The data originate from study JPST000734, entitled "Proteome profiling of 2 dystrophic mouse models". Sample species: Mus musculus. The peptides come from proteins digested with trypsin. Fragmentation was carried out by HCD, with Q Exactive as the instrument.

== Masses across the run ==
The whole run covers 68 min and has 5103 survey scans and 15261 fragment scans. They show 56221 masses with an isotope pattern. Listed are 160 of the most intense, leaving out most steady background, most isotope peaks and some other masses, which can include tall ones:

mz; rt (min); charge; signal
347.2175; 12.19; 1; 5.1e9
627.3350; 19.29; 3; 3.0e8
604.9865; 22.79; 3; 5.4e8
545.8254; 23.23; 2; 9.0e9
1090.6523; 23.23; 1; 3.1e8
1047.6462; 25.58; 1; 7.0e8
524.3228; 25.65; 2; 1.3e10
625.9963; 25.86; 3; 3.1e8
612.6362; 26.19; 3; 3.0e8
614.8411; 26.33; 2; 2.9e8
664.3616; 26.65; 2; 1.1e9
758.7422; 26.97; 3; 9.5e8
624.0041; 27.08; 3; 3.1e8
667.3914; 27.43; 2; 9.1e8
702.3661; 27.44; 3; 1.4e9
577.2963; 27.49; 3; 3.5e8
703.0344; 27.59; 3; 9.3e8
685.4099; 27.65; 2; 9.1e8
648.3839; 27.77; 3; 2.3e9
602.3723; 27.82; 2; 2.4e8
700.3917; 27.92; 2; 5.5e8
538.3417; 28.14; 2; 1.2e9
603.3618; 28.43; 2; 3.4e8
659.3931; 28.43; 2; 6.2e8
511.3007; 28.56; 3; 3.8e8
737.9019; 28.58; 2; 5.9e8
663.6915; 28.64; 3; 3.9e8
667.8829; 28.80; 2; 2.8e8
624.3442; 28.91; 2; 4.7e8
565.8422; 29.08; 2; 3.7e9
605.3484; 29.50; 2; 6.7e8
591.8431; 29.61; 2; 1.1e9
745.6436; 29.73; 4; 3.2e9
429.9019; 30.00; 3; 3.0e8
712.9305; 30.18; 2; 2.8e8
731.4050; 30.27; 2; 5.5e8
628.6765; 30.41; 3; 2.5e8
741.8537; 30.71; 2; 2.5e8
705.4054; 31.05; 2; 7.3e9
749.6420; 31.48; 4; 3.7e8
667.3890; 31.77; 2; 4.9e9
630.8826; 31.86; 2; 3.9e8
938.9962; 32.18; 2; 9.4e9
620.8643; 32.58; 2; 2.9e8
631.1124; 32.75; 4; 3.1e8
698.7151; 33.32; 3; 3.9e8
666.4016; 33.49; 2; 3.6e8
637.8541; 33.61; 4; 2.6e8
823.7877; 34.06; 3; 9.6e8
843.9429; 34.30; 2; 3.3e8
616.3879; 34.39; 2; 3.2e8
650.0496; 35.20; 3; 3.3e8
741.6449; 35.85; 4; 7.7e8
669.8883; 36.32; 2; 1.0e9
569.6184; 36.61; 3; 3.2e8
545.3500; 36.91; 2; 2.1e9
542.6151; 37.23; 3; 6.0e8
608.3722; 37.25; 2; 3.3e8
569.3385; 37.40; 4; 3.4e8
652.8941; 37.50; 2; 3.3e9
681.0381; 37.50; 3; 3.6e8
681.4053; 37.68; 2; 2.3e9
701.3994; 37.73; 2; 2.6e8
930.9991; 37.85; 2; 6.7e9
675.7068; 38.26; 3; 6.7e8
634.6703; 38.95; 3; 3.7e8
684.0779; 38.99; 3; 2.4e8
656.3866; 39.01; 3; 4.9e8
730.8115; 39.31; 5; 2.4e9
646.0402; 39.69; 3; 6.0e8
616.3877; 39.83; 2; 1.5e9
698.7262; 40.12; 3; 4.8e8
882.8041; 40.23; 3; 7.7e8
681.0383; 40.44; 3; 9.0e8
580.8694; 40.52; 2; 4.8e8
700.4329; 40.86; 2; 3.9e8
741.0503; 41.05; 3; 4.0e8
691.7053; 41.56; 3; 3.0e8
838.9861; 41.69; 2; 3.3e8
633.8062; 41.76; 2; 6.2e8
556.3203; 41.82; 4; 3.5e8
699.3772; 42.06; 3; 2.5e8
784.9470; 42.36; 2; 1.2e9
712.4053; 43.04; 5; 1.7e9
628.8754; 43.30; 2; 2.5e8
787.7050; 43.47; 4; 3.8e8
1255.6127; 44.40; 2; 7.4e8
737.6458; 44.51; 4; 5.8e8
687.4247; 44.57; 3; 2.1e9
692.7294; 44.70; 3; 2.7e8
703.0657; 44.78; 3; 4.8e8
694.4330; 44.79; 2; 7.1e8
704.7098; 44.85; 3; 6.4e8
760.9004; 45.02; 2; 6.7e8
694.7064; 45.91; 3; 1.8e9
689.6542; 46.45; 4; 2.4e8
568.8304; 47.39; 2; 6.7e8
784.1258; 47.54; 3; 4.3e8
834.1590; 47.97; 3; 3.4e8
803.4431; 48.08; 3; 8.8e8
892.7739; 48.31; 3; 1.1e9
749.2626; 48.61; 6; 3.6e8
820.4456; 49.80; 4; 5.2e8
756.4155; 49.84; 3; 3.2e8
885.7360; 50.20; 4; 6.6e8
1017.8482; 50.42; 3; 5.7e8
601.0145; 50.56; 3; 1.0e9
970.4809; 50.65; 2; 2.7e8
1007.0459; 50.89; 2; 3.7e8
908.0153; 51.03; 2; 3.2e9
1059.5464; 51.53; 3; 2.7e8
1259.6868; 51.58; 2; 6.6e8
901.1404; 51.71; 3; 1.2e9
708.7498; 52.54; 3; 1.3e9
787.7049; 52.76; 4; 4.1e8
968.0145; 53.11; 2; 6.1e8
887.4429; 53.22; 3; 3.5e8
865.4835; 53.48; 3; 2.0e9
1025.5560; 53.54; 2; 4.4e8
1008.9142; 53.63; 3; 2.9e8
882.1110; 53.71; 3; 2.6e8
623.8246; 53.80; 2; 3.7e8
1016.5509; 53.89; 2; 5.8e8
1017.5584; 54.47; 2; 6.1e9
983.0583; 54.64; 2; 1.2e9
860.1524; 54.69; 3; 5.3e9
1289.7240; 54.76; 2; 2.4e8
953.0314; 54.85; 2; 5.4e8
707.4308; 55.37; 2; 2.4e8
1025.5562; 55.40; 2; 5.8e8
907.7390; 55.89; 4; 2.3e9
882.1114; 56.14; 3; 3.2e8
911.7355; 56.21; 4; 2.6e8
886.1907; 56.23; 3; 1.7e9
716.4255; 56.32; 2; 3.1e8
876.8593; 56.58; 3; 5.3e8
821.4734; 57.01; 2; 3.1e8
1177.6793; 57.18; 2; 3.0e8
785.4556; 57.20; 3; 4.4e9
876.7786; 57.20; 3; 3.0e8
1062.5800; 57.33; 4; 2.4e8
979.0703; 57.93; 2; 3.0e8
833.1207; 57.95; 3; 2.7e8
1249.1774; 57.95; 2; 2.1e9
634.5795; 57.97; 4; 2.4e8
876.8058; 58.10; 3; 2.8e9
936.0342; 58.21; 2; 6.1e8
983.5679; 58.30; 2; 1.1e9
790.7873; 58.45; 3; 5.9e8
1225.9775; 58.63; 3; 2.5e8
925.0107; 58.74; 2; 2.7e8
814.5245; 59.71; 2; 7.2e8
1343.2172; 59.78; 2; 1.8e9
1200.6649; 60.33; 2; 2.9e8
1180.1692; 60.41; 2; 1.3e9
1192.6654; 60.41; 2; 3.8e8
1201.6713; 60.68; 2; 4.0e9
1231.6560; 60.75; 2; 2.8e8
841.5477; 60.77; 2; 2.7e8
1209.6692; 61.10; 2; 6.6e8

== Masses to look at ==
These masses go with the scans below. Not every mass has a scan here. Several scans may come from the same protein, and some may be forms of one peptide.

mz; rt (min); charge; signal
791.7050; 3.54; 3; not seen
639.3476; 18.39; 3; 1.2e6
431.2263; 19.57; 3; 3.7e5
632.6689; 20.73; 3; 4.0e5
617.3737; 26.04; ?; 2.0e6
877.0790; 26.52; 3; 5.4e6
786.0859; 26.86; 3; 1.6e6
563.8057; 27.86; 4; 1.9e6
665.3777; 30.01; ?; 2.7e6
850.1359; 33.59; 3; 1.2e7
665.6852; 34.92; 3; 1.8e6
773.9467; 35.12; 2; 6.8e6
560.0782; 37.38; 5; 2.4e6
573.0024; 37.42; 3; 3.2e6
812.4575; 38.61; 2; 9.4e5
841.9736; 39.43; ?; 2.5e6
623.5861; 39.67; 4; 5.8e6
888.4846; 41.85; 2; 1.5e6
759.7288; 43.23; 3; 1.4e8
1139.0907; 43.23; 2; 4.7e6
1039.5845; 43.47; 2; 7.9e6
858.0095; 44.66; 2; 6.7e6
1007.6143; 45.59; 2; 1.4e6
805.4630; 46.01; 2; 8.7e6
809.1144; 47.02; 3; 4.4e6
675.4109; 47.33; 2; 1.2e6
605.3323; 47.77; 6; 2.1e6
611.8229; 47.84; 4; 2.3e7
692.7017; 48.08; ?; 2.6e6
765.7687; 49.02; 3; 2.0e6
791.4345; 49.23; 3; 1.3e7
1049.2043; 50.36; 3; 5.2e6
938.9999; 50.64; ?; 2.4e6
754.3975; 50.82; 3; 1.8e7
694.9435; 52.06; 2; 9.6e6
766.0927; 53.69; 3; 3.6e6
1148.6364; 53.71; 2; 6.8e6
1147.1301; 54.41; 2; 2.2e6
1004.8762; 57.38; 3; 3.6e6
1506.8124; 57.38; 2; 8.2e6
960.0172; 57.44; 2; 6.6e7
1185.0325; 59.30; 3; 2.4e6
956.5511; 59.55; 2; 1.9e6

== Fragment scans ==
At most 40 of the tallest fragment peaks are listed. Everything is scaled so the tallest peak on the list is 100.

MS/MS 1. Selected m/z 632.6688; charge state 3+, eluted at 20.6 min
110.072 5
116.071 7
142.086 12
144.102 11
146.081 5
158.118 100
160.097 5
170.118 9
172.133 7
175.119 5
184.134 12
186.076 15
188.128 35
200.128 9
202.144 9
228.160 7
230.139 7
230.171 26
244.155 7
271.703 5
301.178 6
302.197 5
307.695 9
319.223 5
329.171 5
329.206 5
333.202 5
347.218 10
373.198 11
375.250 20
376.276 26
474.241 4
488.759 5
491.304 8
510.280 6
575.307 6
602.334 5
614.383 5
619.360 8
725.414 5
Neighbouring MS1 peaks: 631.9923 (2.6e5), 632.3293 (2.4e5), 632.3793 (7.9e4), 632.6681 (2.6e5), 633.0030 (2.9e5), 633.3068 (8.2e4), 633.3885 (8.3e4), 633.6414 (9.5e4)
Shortlist:
- [+229.1629]-IRDQM[+31.9898]AATEQDK[+229.1629] 0.40
- other 0.60
From: Sarcoplasmic/endoplasmic reticulum calcium ATPase 1 (Atp2a1, Q8R429), if the peptide is right
Fragment matches: cleaved tag (230.171); y3-H2O++ (301.178); b3++ (307.695); y1 (376.276); b6++ (488.759); y2 (491.304); y3-NH3 (602.334); b3 (614.383); y3 (619.360); b4-NH3 (725.414)

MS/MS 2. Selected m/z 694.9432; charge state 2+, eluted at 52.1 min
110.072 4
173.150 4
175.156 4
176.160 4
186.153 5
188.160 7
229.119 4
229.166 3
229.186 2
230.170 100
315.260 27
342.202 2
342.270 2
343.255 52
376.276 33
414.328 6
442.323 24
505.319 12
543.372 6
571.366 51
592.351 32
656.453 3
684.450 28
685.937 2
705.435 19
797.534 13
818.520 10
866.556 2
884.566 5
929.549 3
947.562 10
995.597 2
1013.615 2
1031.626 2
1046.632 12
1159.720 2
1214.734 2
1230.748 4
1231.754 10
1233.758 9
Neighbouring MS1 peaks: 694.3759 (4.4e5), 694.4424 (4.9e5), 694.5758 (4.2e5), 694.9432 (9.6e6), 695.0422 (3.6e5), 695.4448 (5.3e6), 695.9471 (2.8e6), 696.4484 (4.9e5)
Shortlist:
- [+229.1629]-LVEIISEK[+229.1629] 0.90
- [+229.1629]-LVELISEK[+229.1629] 0.10
Leucine and isoleucine cannot be told apart here.
From: Guanylate-binding protein 9 (Gbp9, Q8BTS3)
Fragment matches for the leading candidate: internal-VE (229.119); cleaved tag (230.170); a1 (315.260); internal-VEI (342.202); b1 (343.255); y1 (376.276); a2 (414.328); b2 (442.323); y2 (505.319); a3 (543.372); b3 (571.366); y3 (592.351); a4 (656.453); b4 (684.450); parent-H2O++ (685.937); y4 (705.435); b5 (797.534); y5 (818.520); b6-H2O (866.556); b6 (884.566); y6-H2O (929.549); y6 (947.562); b7-H2O (995.597); b7 (1013.615); y7 (1046.632)

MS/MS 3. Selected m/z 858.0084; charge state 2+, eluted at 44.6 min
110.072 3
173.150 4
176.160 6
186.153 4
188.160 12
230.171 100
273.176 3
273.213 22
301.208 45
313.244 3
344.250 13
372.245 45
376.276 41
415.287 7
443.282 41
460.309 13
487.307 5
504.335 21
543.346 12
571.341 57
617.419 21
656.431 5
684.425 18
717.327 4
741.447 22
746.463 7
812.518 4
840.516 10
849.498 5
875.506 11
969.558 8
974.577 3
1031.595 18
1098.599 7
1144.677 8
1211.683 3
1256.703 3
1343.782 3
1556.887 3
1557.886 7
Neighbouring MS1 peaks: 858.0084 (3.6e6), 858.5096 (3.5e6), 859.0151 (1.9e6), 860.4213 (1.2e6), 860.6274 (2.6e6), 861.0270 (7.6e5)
Shortlist:
- [+229.1629]-AAAQLGVEELQK[+229.1629] 0.99
From: Golgin subfamily A member 2 (Golga2, Q921M4)
Fragment matches: cleaved tag (230.171); a1 (273.213); b1 (301.208); a2 (344.250); b2 (372.245); y1 (376.276); a3 (415.287); b3 (443.282); y2-NH3 (487.307); y2 (504.335); a4 (543.346); b4 (571.341); y3 (617.419); a5 (656.431); b5 (684.425); b6 (741.447); y4 (746.463); a7 (812.518); b7 (840.516); parent-NH3++ (849.498); y5 (875.506); b8 (969.558); y6 (974.577); y7 (1031.595); b9 (1098.599); y8 (1144.677); b10 (1211.683); y10 (1343.782)

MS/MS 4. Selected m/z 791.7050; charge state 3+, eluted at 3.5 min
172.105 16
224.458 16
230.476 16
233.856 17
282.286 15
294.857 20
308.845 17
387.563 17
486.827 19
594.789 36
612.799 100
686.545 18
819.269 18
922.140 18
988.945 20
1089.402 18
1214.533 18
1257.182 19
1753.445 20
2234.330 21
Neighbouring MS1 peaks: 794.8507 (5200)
Shortlist: unassigned

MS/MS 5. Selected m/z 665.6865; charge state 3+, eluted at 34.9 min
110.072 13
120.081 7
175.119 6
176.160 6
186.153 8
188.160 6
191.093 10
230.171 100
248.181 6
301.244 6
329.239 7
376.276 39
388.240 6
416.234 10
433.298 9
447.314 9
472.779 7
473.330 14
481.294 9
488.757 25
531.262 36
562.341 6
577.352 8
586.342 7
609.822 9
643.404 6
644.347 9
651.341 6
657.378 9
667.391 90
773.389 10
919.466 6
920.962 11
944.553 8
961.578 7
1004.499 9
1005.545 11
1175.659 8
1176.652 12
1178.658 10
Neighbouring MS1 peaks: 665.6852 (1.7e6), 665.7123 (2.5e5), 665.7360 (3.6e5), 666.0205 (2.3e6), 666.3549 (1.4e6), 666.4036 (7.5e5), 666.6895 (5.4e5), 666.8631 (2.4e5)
Shortlist:
- [+229.1629]-ADDLEC[+57.0215]TPGFQRK[+229.1629] 0.99
From: Cadherin-13 (Cdh13, Q9WTR5)
Fragment matches: immonium F (120.081); cleaved tag (230.171); y1 (376.276); a2 (388.240); b2 (416.234); y6-NH3++ (472.779); y6++ (481.294); b3 (531.262); y3-NH3 (643.404); b4 (644.347); b5 (773.389); y6-NH3 (944.553); y6 (961.578)

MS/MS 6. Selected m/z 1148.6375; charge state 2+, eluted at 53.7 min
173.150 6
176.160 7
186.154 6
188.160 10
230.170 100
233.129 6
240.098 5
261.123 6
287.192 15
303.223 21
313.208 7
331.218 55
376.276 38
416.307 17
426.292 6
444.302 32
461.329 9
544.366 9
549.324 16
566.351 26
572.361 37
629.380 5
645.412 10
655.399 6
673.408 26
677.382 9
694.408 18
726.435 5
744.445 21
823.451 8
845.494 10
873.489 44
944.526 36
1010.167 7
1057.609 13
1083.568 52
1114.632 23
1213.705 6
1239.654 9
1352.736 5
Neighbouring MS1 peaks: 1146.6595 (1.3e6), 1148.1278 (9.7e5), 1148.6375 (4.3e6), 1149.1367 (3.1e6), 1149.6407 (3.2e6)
Shortlist:
- [+229.1629]-TIQTAEALGVPYEQW[+3.9949]K[+229.1629] 0.90
From: 6-phosphofructo-2-kinase/fructose-2,6-bisphosphatase 1 (Pfkfb1, P70266)
Fragment matches: cleaved tag (230.170); internal-PY-CO (233.129); internal-PY (261.123); a1 (303.223); b1 (331.218); y1 (376.276); a2 (416.307); b2-H2O (426.292); b2 (444.302); a3 (544.366); y2-NH3 (549.324); y2 (566.351); b3 (572.361); a4 (645.412); b4-H2O (655.399); b4 (673.408); y3-NH3 (677.382); y3 (694.408); b5-H2O (726.435); b5 (744.445); y4 (823.451); a6 (845.494); b6 (873.489); b7 (944.526); b8 (1057.609); y6 (1083.568); b9 (1114.632); b10 (1213.705); y8 (1239.654); y9 (1352.736)

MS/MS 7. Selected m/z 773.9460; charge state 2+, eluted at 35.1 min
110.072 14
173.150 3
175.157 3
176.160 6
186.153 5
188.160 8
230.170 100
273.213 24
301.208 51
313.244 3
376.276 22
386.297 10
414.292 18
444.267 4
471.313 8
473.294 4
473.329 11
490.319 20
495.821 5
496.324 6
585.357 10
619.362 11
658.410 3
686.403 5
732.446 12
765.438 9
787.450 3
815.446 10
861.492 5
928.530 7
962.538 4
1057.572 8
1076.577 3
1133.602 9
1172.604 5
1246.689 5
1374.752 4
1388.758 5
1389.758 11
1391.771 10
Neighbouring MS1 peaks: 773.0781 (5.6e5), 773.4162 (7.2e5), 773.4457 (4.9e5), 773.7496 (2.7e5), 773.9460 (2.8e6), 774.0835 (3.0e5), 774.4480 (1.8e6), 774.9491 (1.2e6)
Shortlist:
- [+229.1629]-AIGNTELENK[+229.1629] 0.99
From: Exosome RNA helicase MTR4 (Mtrex, Q9CZU3)
Fragment matches: cleaved tag (230.170); a1 (273.213); b1 (301.208); y1 (376.276); a2 (386.297); b2 (414.292); b3 (471.313); y2-NH3 (473.294); y2 (490.319); b4 (585.357); y3 (619.362); a5 (658.410); b5 (686.403); y4 (732.446); parent-NH3++ (765.438); a6 (787.450); b6 (815.446); y5 (861.492); b7 (928.530); y6 (962.538); b8 (1057.572); y7 (1076.577); y8 (1133.602); y9 (1246.689)

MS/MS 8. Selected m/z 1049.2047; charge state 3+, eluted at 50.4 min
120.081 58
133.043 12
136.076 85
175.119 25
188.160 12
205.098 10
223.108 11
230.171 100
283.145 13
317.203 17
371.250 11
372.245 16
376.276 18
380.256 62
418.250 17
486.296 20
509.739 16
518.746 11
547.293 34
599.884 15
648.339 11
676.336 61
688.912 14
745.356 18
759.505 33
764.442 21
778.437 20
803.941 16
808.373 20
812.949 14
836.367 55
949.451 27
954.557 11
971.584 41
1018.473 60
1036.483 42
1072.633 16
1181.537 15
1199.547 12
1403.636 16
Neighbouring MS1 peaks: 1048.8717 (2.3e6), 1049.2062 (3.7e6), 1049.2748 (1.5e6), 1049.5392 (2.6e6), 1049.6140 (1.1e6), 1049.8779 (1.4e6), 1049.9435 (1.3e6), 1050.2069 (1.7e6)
Shortlist: unknown

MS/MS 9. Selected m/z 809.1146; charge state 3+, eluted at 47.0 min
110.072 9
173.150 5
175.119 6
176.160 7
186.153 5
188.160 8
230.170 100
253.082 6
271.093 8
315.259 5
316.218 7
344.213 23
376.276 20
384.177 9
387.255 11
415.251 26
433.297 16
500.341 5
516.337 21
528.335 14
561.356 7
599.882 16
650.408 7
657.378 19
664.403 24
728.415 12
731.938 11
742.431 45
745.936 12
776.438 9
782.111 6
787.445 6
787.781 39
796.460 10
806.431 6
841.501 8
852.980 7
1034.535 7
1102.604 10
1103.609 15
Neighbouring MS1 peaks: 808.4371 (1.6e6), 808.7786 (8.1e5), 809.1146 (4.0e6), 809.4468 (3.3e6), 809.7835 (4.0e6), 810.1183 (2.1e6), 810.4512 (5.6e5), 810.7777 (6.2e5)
Shortlist:
- [+229.1629]-NAIEALK[+229.1629]EYEPEM[+15.9949]GK[+229.1629] 0.90
- [+229.1629]-NAIEALK[+229.1629]EYEP[+15.9949]EMGK[+229.1629] 0.10
Too few site-determining ions to place the modification firmly.
From: Sarcoplasmic/endoplasmic reticulum calcium ATPase 1 (Atp2a1, Q8R429) (or a close relative)
Fragment matches for the leading candidate: cleaved tag (230.170); a1 (316.218); b1 (344.213); y1 (376.276); a2 (387.255); b2 (415.251); y2 (433.297); a3 (500.341); y3-CH4SO (516.337); b3 (528.335); b7++ (599.882); b4 (657.378); b8++ (664.403); b5 (728.415); y5-CH4SO (742.431); b9++ (745.936); parent-CH4SO+++ (787.781); y5 (806.431); b6 (841.501); y7-CH4SO (1034.535)

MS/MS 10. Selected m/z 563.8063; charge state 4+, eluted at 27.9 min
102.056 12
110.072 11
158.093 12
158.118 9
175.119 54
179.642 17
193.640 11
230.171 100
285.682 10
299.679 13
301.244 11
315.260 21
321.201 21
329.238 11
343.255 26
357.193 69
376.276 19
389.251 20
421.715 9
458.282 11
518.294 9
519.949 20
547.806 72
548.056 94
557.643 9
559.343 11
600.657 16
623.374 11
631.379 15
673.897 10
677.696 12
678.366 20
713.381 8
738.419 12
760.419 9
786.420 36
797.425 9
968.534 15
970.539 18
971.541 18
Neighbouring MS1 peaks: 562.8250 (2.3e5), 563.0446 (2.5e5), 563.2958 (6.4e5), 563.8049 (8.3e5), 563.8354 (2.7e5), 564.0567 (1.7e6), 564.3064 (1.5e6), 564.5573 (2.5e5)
Shortlist:
- [+229.1629]-RM[+15.9949]EDETQK[+229.1629]ELETLR 0.99
From: Phosphatidylinositol transfer protein beta isoform (Pitpnb, Q8JZZ5)
Fragment matches: immonium E (102.056); y1-NH3 (158.093); y1 (175.119); b1++ (193.640); cleaved tag (230.171); y3 (389.251); y4 (518.294); parent-CH4SO++++ (547.806); parent-CH4SO++++ 13C (548.056); y7++ (559.343); y8++ (623.374); y5 (631.379); y9++ (673.897); b4-CH4SO (713.381); y10++ (738.419); y6 (760.419)

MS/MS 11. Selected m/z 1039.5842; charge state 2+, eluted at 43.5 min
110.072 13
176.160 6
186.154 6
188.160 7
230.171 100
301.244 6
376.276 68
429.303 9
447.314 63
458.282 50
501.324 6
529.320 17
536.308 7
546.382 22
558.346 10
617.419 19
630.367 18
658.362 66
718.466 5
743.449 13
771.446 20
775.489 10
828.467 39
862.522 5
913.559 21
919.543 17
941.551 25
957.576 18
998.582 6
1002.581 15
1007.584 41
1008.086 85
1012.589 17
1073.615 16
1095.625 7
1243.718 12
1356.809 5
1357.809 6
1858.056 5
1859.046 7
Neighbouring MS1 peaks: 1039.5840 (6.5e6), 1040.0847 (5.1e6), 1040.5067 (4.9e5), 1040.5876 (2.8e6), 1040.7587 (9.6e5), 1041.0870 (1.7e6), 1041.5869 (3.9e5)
Shortlist:
- [+229.1629]-K[+100.0160]AEIGIAM[+15.9949]GSGTAVAK[+229.1629] 0.90
From: Sarcoplasmic/endoplasmic reticulum calcium ATPase 1 (Atp2a1, Q8R429) (or a close relative)
Fragment matches: cleaved tag (230.171); y1 (376.276); y2-H2O (429.303); y2 (447.314); b1 (458.282); a2 (501.324); b2 (529.320); y3 (546.382); y4 (617.419); a3 (630.367); b3 (658.362); y5 (718.466); a4 (743.449); b4 (771.446); y6 (775.489); b5 (828.467); y7 (862.522); a6 (913.559); y8 (919.543); b6 (941.551); y9-CH4SO (1002.581); parent-CH4SO++ (1007.584); parent-CH4SO++ 13C (1008.086); b7 (1012.589); y10-CH4SO (1073.615); b8-CH4SO (1095.625); y12-CH4SO (1243.718); y13-CH4SO (1356.809); y13-CH4SO 13C (1357.809)

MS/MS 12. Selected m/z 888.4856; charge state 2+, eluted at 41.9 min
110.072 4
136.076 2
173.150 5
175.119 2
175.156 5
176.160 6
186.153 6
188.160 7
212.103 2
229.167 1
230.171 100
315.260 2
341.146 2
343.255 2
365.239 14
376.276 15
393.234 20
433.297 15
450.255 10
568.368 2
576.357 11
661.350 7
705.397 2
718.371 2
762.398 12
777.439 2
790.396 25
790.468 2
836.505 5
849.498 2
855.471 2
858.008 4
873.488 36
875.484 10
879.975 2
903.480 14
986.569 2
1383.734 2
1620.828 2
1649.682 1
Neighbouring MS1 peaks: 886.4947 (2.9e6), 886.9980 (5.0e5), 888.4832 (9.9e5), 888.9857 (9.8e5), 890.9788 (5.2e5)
Shortlist:
- [+229.1629]-YGPNELPAEE[+14.0157]GK[+229.1629] 0.90
From: Sarcoplasmic/endoplasmic reticulum calcium ATPase 1 (Atp2a1, Q8R429)
Fragment matches: immonium Y (136.076); internal-PN (212.103); cleaved tag (230.171); internal-PNE (341.146); a1 (365.239); y1 (376.276); b1 (393.234); y2 (433.297); b2 (450.255); y3 (576.357); b4 (661.350); y4 (705.397); a5 (762.398); b5 (790.396); y6-H2O (855.471); y6 (873.488); a6 (875.484); parent-NH3++ (879.975); b6 (903.480); y7 (986.569); y11 (1383.734)

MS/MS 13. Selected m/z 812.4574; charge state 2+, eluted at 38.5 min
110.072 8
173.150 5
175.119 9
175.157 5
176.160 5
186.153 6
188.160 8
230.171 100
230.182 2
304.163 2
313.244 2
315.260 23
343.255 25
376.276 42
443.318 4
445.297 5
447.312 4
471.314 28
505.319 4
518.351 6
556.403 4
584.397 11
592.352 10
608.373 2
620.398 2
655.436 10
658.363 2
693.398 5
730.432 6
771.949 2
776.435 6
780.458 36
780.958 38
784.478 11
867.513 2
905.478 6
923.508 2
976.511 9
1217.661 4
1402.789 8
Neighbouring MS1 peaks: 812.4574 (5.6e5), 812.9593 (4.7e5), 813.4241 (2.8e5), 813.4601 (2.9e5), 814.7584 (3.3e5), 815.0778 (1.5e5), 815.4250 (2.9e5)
Shortlist:
- [+229.1629]-IQLAEM[+15.9949]TSEK[+229.1629] 0.99
From: GRIP and coiled-coil domain-containing protein 2 (Gcc2, Q8CHG3)
Fragment matches: cleaved tag (230.171); a1 (315.260); b1 (343.255); y1 (376.276); a2 (443.318); b2 (471.314); y2 (505.319); a3 (556.403); b3 (584.397); y3 (592.352); b4 (655.436); y4 (693.398); y5-CH4SO (776.435); parent-CH4SO++ (780.458); parent-CH4SO++ 13C (780.958); b5 (784.478); b6-CH4SO (867.513); y6-CH4SO (905.478); y7-CH4SO (976.511); y9-CH4SO (1217.661)

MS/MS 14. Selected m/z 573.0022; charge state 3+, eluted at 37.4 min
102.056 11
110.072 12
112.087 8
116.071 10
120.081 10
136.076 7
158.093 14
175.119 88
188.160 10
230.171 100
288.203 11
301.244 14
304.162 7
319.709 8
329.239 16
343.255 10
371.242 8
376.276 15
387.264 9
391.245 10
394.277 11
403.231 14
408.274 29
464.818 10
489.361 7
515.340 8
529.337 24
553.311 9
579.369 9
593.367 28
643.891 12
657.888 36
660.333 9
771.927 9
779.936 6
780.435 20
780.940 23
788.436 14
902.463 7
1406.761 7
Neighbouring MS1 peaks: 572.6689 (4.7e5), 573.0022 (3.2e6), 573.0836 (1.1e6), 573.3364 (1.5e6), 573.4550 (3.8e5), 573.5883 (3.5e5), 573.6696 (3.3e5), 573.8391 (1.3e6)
Shortlist:
- [+229.1629]-VK[+229.1629]ELEQEVER 0.99
From: tRNA pseudouridine(38/39) synthase (Pus3, Q9JI38)
Fragment matches: immonium E (102.056); immonium R-NH3 (112.087); y1-NH3 (158.093); y1 (175.119); cleaved tag (230.171); a1 (301.244); y2 (304.162); b1 (329.239); y3 (403.231); b3++ (408.274); b4++ (464.818); b5++ (529.337); b6++ (593.367); b7++ (657.888); y5 (660.333); y7 (902.463)

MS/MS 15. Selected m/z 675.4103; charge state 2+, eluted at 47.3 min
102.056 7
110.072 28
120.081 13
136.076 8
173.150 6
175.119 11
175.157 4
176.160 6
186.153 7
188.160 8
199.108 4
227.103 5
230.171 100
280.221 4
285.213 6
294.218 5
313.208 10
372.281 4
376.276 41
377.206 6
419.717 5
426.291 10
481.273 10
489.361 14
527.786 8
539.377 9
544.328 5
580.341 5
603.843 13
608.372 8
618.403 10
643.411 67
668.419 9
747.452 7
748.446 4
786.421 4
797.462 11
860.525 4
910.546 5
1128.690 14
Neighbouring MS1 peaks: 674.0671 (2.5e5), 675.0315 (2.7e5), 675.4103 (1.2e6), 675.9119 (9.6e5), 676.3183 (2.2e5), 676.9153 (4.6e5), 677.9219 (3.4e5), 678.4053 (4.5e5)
Shortlist:
- [+229.1629]-M[+15.9949]LLEEIK[+229.1629] 0.99
From: Transcriptional regulator ATRX (Atrx, Q61687)
Fragment matches: immonium E (102.056); cleaved tag (230.171); y1 (376.276); b1 (377.206); b2-CH4SO (426.291); y2 (489.361); b3-CH4SO (539.377); y3 (618.403); parent-CH4SO++ (643.411); b4-CH4SO (668.419); y4 (747.452); b5-CH4SO (797.462); y5 (860.525); b6-CH4SO (910.546)

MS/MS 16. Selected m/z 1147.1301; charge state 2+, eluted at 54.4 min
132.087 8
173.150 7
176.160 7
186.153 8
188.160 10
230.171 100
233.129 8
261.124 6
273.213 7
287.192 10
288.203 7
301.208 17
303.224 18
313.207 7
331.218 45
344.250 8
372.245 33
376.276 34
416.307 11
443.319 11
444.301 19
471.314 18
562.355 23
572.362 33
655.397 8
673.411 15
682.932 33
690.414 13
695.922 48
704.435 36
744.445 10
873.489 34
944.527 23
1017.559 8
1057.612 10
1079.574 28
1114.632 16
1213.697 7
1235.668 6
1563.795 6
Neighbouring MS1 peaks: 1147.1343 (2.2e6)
Shortlist:
- [+229.1629]-TIQTAEALGVPYEQWK[+229.1629] via the M+1 peak 0.90
From: 6-phosphofructo-2-kinase/fructose-2,6-bisphosphatase 1 (Pfkfb1, P70266)
Fragment matches: cleaved tag (230.171); internal-PY-CO (233.129); internal-PY (261.124); a1 (303.224); b1 (331.218); y1 (376.276); a2 (416.307); b2 (444.301); y2 (562.355); b3 (572.362); b4-H2O (655.397); b4 (673.411); y3 (690.414); b5 (744.445); b6 (873.489); b7 (944.527); b8 (1057.612); y6 (1079.574); b9 (1114.632); b10 (1213.697); y8 (1235.668)

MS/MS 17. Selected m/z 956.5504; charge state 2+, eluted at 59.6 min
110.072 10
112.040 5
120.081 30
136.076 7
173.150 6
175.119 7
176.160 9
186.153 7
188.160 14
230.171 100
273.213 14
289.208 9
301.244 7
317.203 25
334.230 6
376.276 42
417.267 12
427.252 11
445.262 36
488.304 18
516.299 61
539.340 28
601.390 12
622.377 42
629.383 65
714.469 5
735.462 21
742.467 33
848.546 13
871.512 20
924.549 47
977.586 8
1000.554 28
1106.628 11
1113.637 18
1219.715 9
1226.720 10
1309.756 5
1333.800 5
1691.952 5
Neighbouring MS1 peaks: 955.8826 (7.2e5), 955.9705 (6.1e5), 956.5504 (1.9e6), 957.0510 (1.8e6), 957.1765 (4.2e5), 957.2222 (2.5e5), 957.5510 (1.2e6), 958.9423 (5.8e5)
Shortlist:
- [+229.1629]-SQALIEELLM[+15.9949]YK[+229.1629] 0.99
From: Regulation of nuclear pre-mRNA domain-containing protein 2 (Rprd2, Q6NXI6)
Fragment matches: immonium Y (136.076); cleaved tag (230.171); a1 (289.208); b1 (317.203); y1 (376.276); a2 (417.267); b2-H2O (427.252); b2 (445.262); a3 (488.304); b3 (516.299); y2 (539.340); a4 (601.390); y3-CH4SO (622.377); b4 (629.383); a5 (714.469); y4-CH4SO (735.462); b5 (742.467); y5-CH4SO (848.546); b6 (871.512); parent-CH4SO++ (924.549); y6-CH4SO (977.586); b7 (1000.554); y7-CH4SO (1106.628); b8 (1113.637); y8-CH4SO (1219.715); b9 (1226.720); b10-CH4SO (1309.756)

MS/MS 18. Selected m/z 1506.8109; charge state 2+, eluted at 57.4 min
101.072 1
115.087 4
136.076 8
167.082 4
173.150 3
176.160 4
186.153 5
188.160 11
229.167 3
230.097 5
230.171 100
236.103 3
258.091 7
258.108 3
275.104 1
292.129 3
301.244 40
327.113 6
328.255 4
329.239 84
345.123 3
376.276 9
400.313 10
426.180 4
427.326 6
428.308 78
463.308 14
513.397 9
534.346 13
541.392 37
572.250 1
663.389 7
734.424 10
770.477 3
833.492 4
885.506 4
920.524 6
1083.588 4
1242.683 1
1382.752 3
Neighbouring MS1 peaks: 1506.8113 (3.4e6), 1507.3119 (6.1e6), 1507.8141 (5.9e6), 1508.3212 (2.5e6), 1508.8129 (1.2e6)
Shortlist:
- [+229.1629]-VVLPC[+57.0215]SVQEYQVGQLYSVAEASK[+229.1629] 0.99
From: Phosphatidylinositol transfer protein beta isoform (Pitpnb, Q8JZZ5)
Fragment matches: immonium Q (101.072); immonium Y (136.076); internal-PC[+57.0215]-CO (230.097); cleaved tag (230.171); internal-PC[+57.0215] (258.091); internal-QE (258.108); internal-YQ (292.129); a1 (301.244); internal-PC[+57.0215]S-H2O (327.113); b1 (329.239); internal-PC[+57.0215]S (345.123); y1 (376.276); a2 (400.313); b2 (428.308); y2 (463.308); a3 (513.397); y3 (534.346); b3 (541.392); internal-PC[+57.0215]SVQ (572.250); y4 (663.389); y5 (734.424); y6 (833.492); b6 (885.506); y7 (920.524); y8 (1083.588)

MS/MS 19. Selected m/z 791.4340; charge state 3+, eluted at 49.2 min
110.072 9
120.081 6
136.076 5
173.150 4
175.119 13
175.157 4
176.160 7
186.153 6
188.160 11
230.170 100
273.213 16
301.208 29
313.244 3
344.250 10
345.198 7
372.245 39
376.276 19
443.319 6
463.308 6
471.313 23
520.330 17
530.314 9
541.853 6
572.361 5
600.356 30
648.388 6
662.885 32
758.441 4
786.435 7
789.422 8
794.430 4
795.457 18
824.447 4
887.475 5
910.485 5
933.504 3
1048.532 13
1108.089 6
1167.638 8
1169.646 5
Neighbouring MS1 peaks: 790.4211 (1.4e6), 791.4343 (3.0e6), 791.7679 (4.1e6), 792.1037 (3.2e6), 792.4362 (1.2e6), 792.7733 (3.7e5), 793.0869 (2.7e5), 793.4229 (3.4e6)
Shortlist:
- [+229.1629]-AAVEWFDGK[+229.1629]DFQGSK[+229.1629] 0.99
From: RNA-binding protein EWS (Ewsr1, Q61545)
Fragment matches: immonium F (120.081); cleaved tag (230.170); a1 (273.213); b1 (301.208); a2 (344.250); b2 (372.245); y1 (376.276); a3 (443.319); y2 (463.308); b3 (471.313); y3 (520.330); internal-DGK[+229.1629] (530.314); a4 (572.361); b4 (600.356); y4 (648.388); y8++ (662.885); a5 (758.441); b5 (786.435); b10++ (789.422); y5 (795.457); y6 (910.485); b6 (933.504); b7 (1048.532)

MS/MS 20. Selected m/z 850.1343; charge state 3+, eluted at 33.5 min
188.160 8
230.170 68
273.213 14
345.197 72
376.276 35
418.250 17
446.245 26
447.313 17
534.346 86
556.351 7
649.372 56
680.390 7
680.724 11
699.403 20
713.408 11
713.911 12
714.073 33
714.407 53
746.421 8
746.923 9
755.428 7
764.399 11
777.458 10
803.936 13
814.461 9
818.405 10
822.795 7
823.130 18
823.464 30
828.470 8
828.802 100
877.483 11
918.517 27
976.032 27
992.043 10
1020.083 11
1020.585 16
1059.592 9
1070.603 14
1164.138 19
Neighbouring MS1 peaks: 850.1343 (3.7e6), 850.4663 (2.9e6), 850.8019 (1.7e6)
Shortlist:
- [+229.1629]-DTPPK[+229.1629]RE[+14.0157]EM[+15.9949]VLDDSAK[+229.1629] 0.40
- [+229.1629]-DTPPK[+229.1629]REE[+14.0157]M[+15.9949]VLDDSAK[+229.1629] 0.40
- [+229.1629]-DTPPK[+229.1629]R[+14.0157]EEM[+15.9949]VLDDSAK[+229.1629] 0.05
- other 0.15
Too few site-determining ions to place the modification firmly.
From: Sarcoplasmic/endoplasmic reticulum calcium ATPase 1 (Atp2a1, Q8R429)
Fragment matches for the leading candidate: cleaved tag (230.170); b1 (345.197); y1 (376.276); a2 (418.250); b2 (446.245); y2 (447.313); y3 (534.346); y4 (649.372); b8++ (713.408); b8++ 13C (713.911); y5 (764.399); parent-CH4SO+++ (828.802); y6 (877.483); y8-CH4SO (1059.592)

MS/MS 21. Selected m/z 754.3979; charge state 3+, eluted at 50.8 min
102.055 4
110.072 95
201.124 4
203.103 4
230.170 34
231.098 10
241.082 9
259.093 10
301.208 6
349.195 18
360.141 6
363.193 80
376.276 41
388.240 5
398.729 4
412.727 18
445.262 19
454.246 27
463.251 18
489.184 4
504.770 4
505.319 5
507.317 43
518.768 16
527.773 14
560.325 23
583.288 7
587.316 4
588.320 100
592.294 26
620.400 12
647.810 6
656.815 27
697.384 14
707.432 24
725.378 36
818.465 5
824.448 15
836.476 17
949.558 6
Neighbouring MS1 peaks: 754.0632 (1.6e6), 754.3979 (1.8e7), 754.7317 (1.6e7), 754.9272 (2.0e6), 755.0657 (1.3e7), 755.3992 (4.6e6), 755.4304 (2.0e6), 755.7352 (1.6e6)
Shortlist:
- [+229.1629]-ASGE[+14.0157]HVTEEEIESLMK[+229.1629] 0.90
From: Troponin C, skeletal muscle (Tnnc2, P20801)
Fragment matches: immonium E (102.055); immonium H (110.072); internal-VT (201.124); internal-TE-CO (203.103); cleaved tag (230.170); internal-TE (231.098); internal-EE-H2O (241.082); internal-EE (259.093); b1 (301.208); internal-TEE (360.141); b5++ (363.193); y1 (376.276); b2 (388.240); b6++ (412.727); b3 (445.262); b7-H2O++ (454.246); b7++ (463.251); internal-TEEE (489.184); y2 (507.317); b8-H2O++ (518.768); b8++ (527.773); a4 (560.325); b9-H2O++ (583.288); b4 (588.320); b9++ (592.294); y3 (620.400); b10-H2O++ (647.810); b10++ (656.815); a5 (697.384); y4 (707.432); b5 (725.378); y5-H2O (818.465); b6 (824.448); y5 (836.476); y6 (949.558)

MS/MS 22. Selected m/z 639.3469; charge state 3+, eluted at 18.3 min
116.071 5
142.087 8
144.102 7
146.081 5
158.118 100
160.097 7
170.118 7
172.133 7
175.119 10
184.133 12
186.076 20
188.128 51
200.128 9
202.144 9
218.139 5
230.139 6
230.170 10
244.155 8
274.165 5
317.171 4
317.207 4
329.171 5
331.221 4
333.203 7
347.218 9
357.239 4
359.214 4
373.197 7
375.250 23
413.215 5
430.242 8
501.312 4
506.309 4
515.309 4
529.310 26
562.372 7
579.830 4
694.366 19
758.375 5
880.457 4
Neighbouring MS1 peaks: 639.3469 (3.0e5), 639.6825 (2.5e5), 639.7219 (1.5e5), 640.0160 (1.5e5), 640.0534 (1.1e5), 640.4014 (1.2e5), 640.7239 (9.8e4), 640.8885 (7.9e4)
Shortlist:
- [+229.1629]-EK[+229.1629]ANQEGGDVPGTR 0.90
From: Low density lipoprotein receptor adapter protein 1 (Ldlrap1, Q8C142)
Fragment matches: y1 (175.119); cleaved tag (230.170); a1 (331.221); b1 (359.214); y4-NH3 (413.215); y4 (430.242); b5-H2O++ (506.309); b5++ (515.309); y5 (529.310); b6++ (579.830); b9++ (694.366); y8 (758.375)

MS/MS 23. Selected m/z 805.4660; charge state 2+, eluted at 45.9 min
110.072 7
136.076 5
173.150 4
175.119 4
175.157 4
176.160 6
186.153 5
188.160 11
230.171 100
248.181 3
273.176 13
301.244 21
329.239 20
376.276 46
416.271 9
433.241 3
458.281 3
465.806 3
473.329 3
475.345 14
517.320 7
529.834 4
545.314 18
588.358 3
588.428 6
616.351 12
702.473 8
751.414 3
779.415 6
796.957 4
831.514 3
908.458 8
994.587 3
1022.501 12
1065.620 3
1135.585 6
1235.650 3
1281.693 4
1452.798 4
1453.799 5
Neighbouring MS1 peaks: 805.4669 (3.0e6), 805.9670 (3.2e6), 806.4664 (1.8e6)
Shortlist:
- [+229.1629]-VSEAYENLVK[+229.1629] 0.99
From: Angiomotin (Amot, Q8VHG2)
Fragment matches: immonium Y (136.076); cleaved tag (230.171); a1 (301.244); b1 (329.239); y1 (376.276); b2 (416.271); y2 (475.345); a3 (517.320); b3 (545.314); a4 (588.358); y3 (588.428); b4 (616.351); y4 (702.473); b5 (779.415); parent-NH3++ (796.957); y5 (831.514); b6 (908.458); y6 (994.587); b7 (1022.501); y7 (1065.620); b8 (1135.585); y9 (1281.693)

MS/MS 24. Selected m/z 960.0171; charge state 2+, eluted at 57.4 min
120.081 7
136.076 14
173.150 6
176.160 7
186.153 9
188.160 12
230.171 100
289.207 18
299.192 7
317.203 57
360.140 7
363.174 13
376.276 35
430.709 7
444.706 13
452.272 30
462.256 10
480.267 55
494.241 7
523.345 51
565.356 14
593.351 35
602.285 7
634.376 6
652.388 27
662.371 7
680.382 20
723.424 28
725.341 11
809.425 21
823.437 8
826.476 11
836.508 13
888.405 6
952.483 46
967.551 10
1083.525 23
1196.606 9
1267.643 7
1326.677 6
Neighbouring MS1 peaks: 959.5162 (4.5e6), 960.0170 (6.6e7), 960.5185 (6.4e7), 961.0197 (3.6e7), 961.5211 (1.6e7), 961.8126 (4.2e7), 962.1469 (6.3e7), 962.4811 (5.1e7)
Shortlist:
- [+229.1629]-SYLSEE[+14.0157]MIAEFK[+229.1629] 0.65
- [+229.1629]-SYLSE[+14.0157]EMIAEFK[+229.1629] 0.25
Too few site-determining ions to place the modification firmly.
From: Troponin C, skeletal muscle (Tnnc2, P20801)
Fragment matches for the leading candidate: immonium F (120.081); immonium Y (136.076); cleaved tag (230.171); a1 (289.207); b1 (317.203); internal-SEE[+14.0157] (360.140); y1 (376.276); a2 (452.272); b2-H2O (462.256); b2 (480.267); y2 (523.345); a3 (565.356); b3 (593.351); y3-H2O (634.376); y3 (652.388); b4-H2O (662.371); b4 (680.382); y4 (723.424); b5 (809.425); y5 (836.508); b6 (952.483); y6 (967.551); b7 (1083.525); b8 (1196.606); b9 (1267.643); y9 (1326.677)

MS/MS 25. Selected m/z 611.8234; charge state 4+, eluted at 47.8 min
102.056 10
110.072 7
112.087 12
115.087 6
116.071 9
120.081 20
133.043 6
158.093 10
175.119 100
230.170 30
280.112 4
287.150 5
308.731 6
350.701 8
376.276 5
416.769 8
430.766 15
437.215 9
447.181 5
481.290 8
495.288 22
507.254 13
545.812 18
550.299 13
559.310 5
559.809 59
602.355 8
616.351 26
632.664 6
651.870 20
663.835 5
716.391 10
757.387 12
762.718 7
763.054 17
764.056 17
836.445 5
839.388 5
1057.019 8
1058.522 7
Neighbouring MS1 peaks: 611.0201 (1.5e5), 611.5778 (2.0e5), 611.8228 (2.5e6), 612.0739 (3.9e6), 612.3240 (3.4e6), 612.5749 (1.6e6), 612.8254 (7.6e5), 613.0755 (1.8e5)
Shortlist:
- [+229.1629]-GK[+229.1629]SEEELAEC[+57.0215]FRIFDR 0.99
From: Troponin C, skeletal muscle (Tnnc2, P20801)
Fragment matches: immonium E (102.056); immonium R-NH3 (112.087); immonium F (120.081); immonium C(cam) (133.043); y1-NH3 (158.093); y1 (175.119); cleaved tag (230.170); b4++ (430.766); y3 (437.215); b5++ (495.288); y7++ (507.254); y4 (550.299); b6++ (559.809); b7++ (616.351); b8++ (651.870); y10++ (663.835); b9++ (716.391); b15+++ (757.387); y6-NH3 (836.445)

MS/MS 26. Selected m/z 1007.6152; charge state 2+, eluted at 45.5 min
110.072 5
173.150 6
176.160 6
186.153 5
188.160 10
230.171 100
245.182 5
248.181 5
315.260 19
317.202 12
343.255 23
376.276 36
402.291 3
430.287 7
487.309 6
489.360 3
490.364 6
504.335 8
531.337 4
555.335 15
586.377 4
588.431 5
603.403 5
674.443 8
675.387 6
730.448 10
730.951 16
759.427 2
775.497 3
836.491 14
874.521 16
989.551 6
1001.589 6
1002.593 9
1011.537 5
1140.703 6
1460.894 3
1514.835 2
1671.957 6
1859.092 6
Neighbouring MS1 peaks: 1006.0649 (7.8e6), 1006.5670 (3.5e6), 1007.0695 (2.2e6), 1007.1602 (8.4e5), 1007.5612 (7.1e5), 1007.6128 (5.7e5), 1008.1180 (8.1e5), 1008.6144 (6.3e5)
Shortlist:
- [+229.1629]-LPDLK[+229.1629]DAEAVQK[+229.1629] 0.99
From: Mitochondrial import receptor subunit TOM20 homolog (Tomm20, Q9DCC8)
Fragment matches: cleaved tag (230.171); a1 (315.260); b1 (343.255); y1 (376.276); y2-NH3 (487.309); y2 (504.335); b3 (555.335); y3-NH3 (586.377); y3 (603.403); y4 (674.443); y9++ (730.448); y9++ 13C (730.951); y11++ (836.491); y6 (874.521); y7 (989.551); b6 (1140.703); y11 (1671.957)

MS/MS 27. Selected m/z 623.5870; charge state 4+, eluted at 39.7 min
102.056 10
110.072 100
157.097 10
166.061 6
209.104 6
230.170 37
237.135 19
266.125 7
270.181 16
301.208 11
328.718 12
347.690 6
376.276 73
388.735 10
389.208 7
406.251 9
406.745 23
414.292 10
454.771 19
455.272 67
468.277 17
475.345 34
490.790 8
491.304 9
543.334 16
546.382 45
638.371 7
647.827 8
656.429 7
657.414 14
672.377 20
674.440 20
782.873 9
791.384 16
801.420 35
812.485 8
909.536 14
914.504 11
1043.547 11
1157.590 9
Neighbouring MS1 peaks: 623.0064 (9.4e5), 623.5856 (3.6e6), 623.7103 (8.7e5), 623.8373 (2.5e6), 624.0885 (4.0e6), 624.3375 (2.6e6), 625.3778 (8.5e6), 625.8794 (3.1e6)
Shortlist:
- [+229.1629]-ALEEEIENHATDVHQAVK[+229.1629] 0.99
From: Microtubule-actin cross-linking factor 1, isoforms 6/7 (Macf1, Q69ZZ9)
Fragment matches: immonium E (102.056); immonium H (110.072); internal-HA (209.104); cleaved tag (230.170); internal-VH (237.135); internal-HQ (266.125); b1 (301.208); y1 (376.276); y5++ (406.251); b2 (414.292); y2 (475.345); b3 (543.334); y3 (546.382); b9++ (647.827); y4-H2O (656.429); y4-NH3 (657.414); b4 (672.377); y4 (674.440); b12-NH3++ (782.873); b12++ (791.384); b5 (801.420); b6 (914.504); b7 (1043.547); b8 (1157.590)

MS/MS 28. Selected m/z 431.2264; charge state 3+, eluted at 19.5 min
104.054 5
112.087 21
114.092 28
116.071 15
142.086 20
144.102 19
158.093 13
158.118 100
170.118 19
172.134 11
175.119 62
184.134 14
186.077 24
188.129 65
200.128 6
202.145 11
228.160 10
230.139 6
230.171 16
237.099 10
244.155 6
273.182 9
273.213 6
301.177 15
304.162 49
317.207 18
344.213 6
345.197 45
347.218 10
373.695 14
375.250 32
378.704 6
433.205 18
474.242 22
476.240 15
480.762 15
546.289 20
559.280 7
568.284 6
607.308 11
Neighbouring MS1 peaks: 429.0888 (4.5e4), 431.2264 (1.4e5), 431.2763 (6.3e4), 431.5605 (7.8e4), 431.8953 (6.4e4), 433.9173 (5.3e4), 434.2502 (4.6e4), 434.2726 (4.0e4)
Shortlist:
- [+229.1629]-DMNRLEER 0.99
From: 1,4-alpha-glucan-branching enzyme (Gbe1, Q9D6Y9)
Fragment matches: immonium M (104.054); immonium R-NH3 (112.087); y1-NH3 (158.093); y1 (175.119); cleaved tag (230.171); y2 (304.162); b1 (345.197); b4++ (373.695); y3 (433.205); y7++ (474.242); b2 (476.240); y4 (546.289); b7++ (559.280)

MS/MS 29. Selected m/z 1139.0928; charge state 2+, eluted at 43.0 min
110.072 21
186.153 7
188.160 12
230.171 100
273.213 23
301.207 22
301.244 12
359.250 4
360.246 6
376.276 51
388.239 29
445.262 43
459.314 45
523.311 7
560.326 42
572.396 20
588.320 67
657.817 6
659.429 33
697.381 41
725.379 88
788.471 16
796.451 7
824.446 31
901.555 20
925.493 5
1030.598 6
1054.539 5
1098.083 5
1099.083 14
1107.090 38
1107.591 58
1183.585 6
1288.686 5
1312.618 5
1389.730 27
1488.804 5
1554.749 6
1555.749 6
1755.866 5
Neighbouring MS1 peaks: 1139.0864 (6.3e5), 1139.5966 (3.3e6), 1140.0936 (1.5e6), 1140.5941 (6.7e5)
Compared with scan 21, this peptide measures about 16.00 Da heavier. The peaks in common include that scan's b1, b2, b3, b4, b5, b6 and y1. Moved by the same mass: scan 21's y2 to 523.311.
Shortlist:
- [+229.1629]-ASGE[+14.0157]HVTEEEIESLM[+15.9949]K[+229.1629] 0.90
From: Troponin C, skeletal muscle (Tnnc2, P20801)
Fragment matches: immonium H (110.072); cleaved tag (230.171); a1 (273.213); b1 (301.207); y1-NH3 (359.250); a2 (360.246); y1 (376.276); b2 (388.239); b3 (445.262); y2-CH4SO (459.314); y2 (523.311); a4 (560.326); y3-CH4SO (572.396); b4 (588.320); y4-CH4SO (659.429); a5 (697.381); b5 (725.379); y5-CH4SO (788.471); a6 (796.451); b6 (824.446); y6-CH4SO (901.555); b7 (925.493); y7-CH4SO (1030.598); b8 (1054.539); parent-CH4SO++ (1107.090); parent-CH4SO++ 13C (1107.591); b9 (1183.585); y9-CH4SO (1288.686); b10 (1312.618); y10-CH4SO (1389.730); y11-CH4SO (1488.804); b12 (1554.749); b12 13C (1555.749)

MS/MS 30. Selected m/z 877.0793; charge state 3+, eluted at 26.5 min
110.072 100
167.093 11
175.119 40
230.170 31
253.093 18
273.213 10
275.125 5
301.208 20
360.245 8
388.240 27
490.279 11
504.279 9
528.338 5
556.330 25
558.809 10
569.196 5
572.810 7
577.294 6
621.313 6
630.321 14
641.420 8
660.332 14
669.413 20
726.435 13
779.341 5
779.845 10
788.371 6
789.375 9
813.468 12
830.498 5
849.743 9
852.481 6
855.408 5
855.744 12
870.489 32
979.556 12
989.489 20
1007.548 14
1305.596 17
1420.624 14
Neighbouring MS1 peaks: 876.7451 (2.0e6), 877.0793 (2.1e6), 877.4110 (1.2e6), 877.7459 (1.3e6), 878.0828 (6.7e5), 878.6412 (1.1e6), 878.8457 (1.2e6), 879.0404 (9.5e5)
Shortlist:
- [+229.1629]-ASPALGSGHHDGSGDSLEM[+15.9949]SSLDR via the M+1 peak 0.99
From: Mitochondrial import receptor subunit TOM70 (Tomm70, Q9CZW5)
Fragment matches: immonium H (110.072); y1 (175.119); cleaved tag (230.170); internal-HD (253.093); a1 (273.213); internal-HH (275.125); b1 (301.208); a2 (360.245); b2 (388.240); b9++ (504.279); a4 (528.338); b4 (556.330); b10++ (572.810); y5 (577.294); b11-H2O++ (621.313); b11++ (630.321); a5 (641.420); y6-CH4SO (660.332); b5 (669.413); b6 (726.435); b15++ (788.371); y7-CH4SO (789.375); b7 (813.468); b8-H2O (852.481); parent-CH4SO+++ (855.408); parent-CH4SO+++ 13C (855.744); b8 (870.489); a9 (979.556); y9-CH4SO (989.489); b9 (1007.548); y13-CH4SO (1305.596); y14-CH4SO (1420.624)

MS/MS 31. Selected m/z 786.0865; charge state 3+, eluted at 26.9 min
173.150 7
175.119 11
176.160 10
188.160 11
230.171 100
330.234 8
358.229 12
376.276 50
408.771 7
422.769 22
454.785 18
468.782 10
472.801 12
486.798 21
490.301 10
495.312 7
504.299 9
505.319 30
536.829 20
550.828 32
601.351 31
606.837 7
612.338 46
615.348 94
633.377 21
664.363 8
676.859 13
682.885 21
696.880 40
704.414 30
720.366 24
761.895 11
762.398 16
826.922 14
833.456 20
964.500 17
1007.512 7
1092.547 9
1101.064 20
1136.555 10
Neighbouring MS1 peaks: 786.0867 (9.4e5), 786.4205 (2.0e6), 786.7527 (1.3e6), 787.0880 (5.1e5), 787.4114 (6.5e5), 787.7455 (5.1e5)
Shortlist:
- [+229.1629]-QK[+229.1629]EQQEYMEAQEK[+229.1629] 0.99
From: Guanylate-binding protein 9 (Gbp9, Q8BTS3)
Fragment matches: cleaved tag (230.171); a1 (330.234); b1 (358.229); y1 (376.276); b3++ (422.769); b4++ (486.798); y2 (505.319); b5++ (550.828); b6-NH3++ (606.837); b6++ (615.348); y3 (633.377); b7++ (696.880); y4 (704.414); b8++ (762.398); b9++ (826.922); y5 (833.456); y6 (964.500)

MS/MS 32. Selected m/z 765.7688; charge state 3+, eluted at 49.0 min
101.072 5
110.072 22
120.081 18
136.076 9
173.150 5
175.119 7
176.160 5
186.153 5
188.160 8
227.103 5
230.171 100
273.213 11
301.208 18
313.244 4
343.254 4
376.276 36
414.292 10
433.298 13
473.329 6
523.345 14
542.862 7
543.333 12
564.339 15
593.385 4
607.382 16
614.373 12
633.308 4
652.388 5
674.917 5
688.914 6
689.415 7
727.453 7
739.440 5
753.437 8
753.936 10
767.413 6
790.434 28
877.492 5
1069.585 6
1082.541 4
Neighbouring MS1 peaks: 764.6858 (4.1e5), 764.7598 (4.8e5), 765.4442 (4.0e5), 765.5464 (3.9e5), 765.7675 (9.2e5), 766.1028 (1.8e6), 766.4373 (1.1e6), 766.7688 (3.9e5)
Shortlist:
- [+229.1629]-AIEALK[+229.1629]EYEPEMGK[+229.1629] 0.99
From: Sarcoplasmic/endoplasmic reticulum calcium ATPase 1 (Atp2a1, Q8R429) (or a close relative)
Fragment matches: immonium Y (136.076); internal-EP (227.103); cleaved tag (230.171); a1 (273.213); b1 (301.208); y1 (376.276); b2 (414.292); y2 (433.298); b6++ (542.862); b3 (543.333); y3 (564.339); b7++ (607.382); b4 (614.373); b8++ (688.914); b8++ 13C (689.415); b5 (727.453); b9++ (753.437); b9++ 13C (753.936); y5 (790.434); y7 (1082.541)

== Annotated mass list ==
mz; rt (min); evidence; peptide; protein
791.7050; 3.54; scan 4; unknown; -
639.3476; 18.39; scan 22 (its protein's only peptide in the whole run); [+229.1629]-EK[+229.1629]ANQEGGDVPGTR; Ldlrap1 (rests on one peptide)
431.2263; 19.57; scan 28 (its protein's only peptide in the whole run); [+229.1629]-DMNRLEER; Gbe1 (rests on one peptide)
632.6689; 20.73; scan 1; [+229.1629]-IRDQM[+31.9898]AATEQDK[+229.1629] (only a guess); Atp2a1, if the peptide is right
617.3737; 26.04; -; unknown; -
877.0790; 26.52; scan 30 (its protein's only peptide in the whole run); [+229.1629]-ASPALGSGHHDGSGDSLEM[+15.9949]SSLDR via the M+1 peak; Tomm70 (rests on one peptide)
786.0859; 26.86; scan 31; [+229.1629]-QK[+229.1629]EQQEYMEAQEK[+229.1629]; Gbp9
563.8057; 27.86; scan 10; [+229.1629]-RM[+15.9949]EDETQK[+229.1629]ELETLR; Pitpnb
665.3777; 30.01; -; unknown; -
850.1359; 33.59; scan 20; [+229.1629]-DTPPK[+229.1629]RE[+14.0157]EM[+15.9949]VLDDSAK[+229.1629] (site uncertain); Atp2a1
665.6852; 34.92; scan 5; [+229.1629]-ADDLEC[+57.0215]TPGFQRK[+229.1629]; Cdh13
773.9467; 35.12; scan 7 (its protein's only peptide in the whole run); [+229.1629]-AIGNTELENK[+229.1629]; Mtrex (rests on one peptide)
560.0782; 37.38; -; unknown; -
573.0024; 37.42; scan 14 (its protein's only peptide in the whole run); [+229.1629]-VK[+229.1629]ELEQEVER; Pus3 (rests on one peptide)
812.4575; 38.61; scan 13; [+229.1629]-IQLAEM[+15.9949]TSEK[+229.1629]; Gcc2
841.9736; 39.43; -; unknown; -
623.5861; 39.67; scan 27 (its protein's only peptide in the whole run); [+229.1629]-ALEEEIENHATDVHQAVK[+229.1629]; Macf1 (rests on one peptide)
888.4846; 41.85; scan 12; [+229.1629]-YGPNELPAEE[+14.0157]GK[+229.1629]; Atp2a1
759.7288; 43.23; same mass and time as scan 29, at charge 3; [+229.1629]-ASGE[+14.0157]HVTEEEIESLM[+15.9949]K[+229.1629]; Tnnc2
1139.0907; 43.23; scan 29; [+229.1629]-ASGE[+14.0157]HVTEEEIESLM[+15.9949]K[+229.1629]; Tnnc2
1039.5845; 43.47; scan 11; [+229.1629]-K[+100.0160]AEIGIAM[+15.9949]GSGTAVAK[+229.1629]; Atp2a1 (or a close relative)
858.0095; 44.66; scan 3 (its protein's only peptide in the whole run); [+229.1629]-AAAQLGVEELQK[+229.1629]; Golga2 (rests on one peptide)
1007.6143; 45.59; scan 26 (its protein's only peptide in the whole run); [+229.1629]-LPDLK[+229.1629]DAEAVQK[+229.1629]; Tomm20 (rests on one peptide)
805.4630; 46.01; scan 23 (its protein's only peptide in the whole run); [+229.1629]-VSEAYENLVK[+229.1629]; Amot (rests on one peptide)
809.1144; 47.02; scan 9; [+229.1629]-NAIEALK[+229.1629]EYEPEM[+15.9949]GK[+229.1629] (site uncertain); Atp2a1 (or a close relative)
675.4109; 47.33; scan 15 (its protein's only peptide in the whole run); [+229.1629]-M[+15.9949]LLEEIK[+229.1629]; Atrx (rests on one peptide)
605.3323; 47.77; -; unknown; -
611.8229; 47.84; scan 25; [+229.1629]-GK[+229.1629]SEEELAEC[+57.0215]FRIFDR; Tnnc2
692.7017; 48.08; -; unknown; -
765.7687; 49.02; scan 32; [+229.1629]-AIEALK[+229.1629]EYEPEMGK[+229.1629]; Atp2a1 (or a close relative)
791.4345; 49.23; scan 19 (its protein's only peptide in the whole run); [+229.1629]-AAVEWFDGK[+229.1629]DFQGSK[+229.1629]; Ewsr1 (rests on one peptide)
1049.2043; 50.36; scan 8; unknown; -
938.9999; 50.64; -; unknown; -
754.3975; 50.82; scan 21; [+229.1629]-ASGE[+14.0157]HVTEEEIESLMK[+229.1629]; Tnnc2
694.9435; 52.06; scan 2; [+229.1629]-LVEIISEK[+229.1629]; Gbp9
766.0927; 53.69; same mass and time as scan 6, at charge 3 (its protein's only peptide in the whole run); [+229.1629]-TIQTAEALGVPYEQW[+3.9949]K[+229.1629]; Pfkfb1 (rests on one peptide)
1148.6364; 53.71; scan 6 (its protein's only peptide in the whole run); [+229.1629]-TIQTAEALGVPYEQW[+3.9949]K[+229.1629]; Pfkfb1 (rests on one peptide)
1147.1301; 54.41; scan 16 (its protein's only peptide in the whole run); [+229.1629]-TIQTAEALGVPYEQWK[+229.1629] via the M+1 peak; Pfkfb1 (rests on one peptide)
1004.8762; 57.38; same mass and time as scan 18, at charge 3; [+229.1629]-VVLPC[+57.0215]SVQEYQVGQLYSVAEASK[+229.1629]; Pitpnb
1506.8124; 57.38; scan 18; [+229.1629]-VVLPC[+57.0215]SVQEYQVGQLYSVAEASK[+229.1629]; Pitpnb
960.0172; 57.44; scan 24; [+229.1629]-SYLSEE[+14.0157]MIAEFK[+229.1629] (site uncertain); Tnnc2
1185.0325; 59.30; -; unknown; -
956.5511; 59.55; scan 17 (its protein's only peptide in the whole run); [+229.1629]-SQALIEELLM[+15.9949]YK[+229.1629]; Rprd2 (rests on one peptide)

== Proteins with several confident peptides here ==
- Scans 2 and 31: 2 peptides of Guanylate-binding protein 9 (Gbp9, Q8BTS3). These scans cover residues 381-388 and 505-517 of its 619 residues.
- Scans 9, 11, 12, 20 and 32: 5 peptides of Sarcoplasmic/endoplasmic reticulum calcium ATPase 1 (Atp2a1, Q8R429). These scans cover residues 36-47, 114-128, 568-583 and 713-728 of its 994 residues. 3 of the peptides could also come from a close relative. Scan 1 may belong here too.
- Scans 10 and 18: 2 peptides of Phosphatidylinositol transfer protein beta isoform (Pitpnb, Q8JZZ5). These scans cover residues 9-31 and 245-258 of its 272 residues.
- Scans 21, 24, 25 and 29: 3 peptides of Troponin C, skeletal muscle (Tnnc2, P20801). These scans cover residues 10-21, 90-105 and 122-137 of its 160 residues.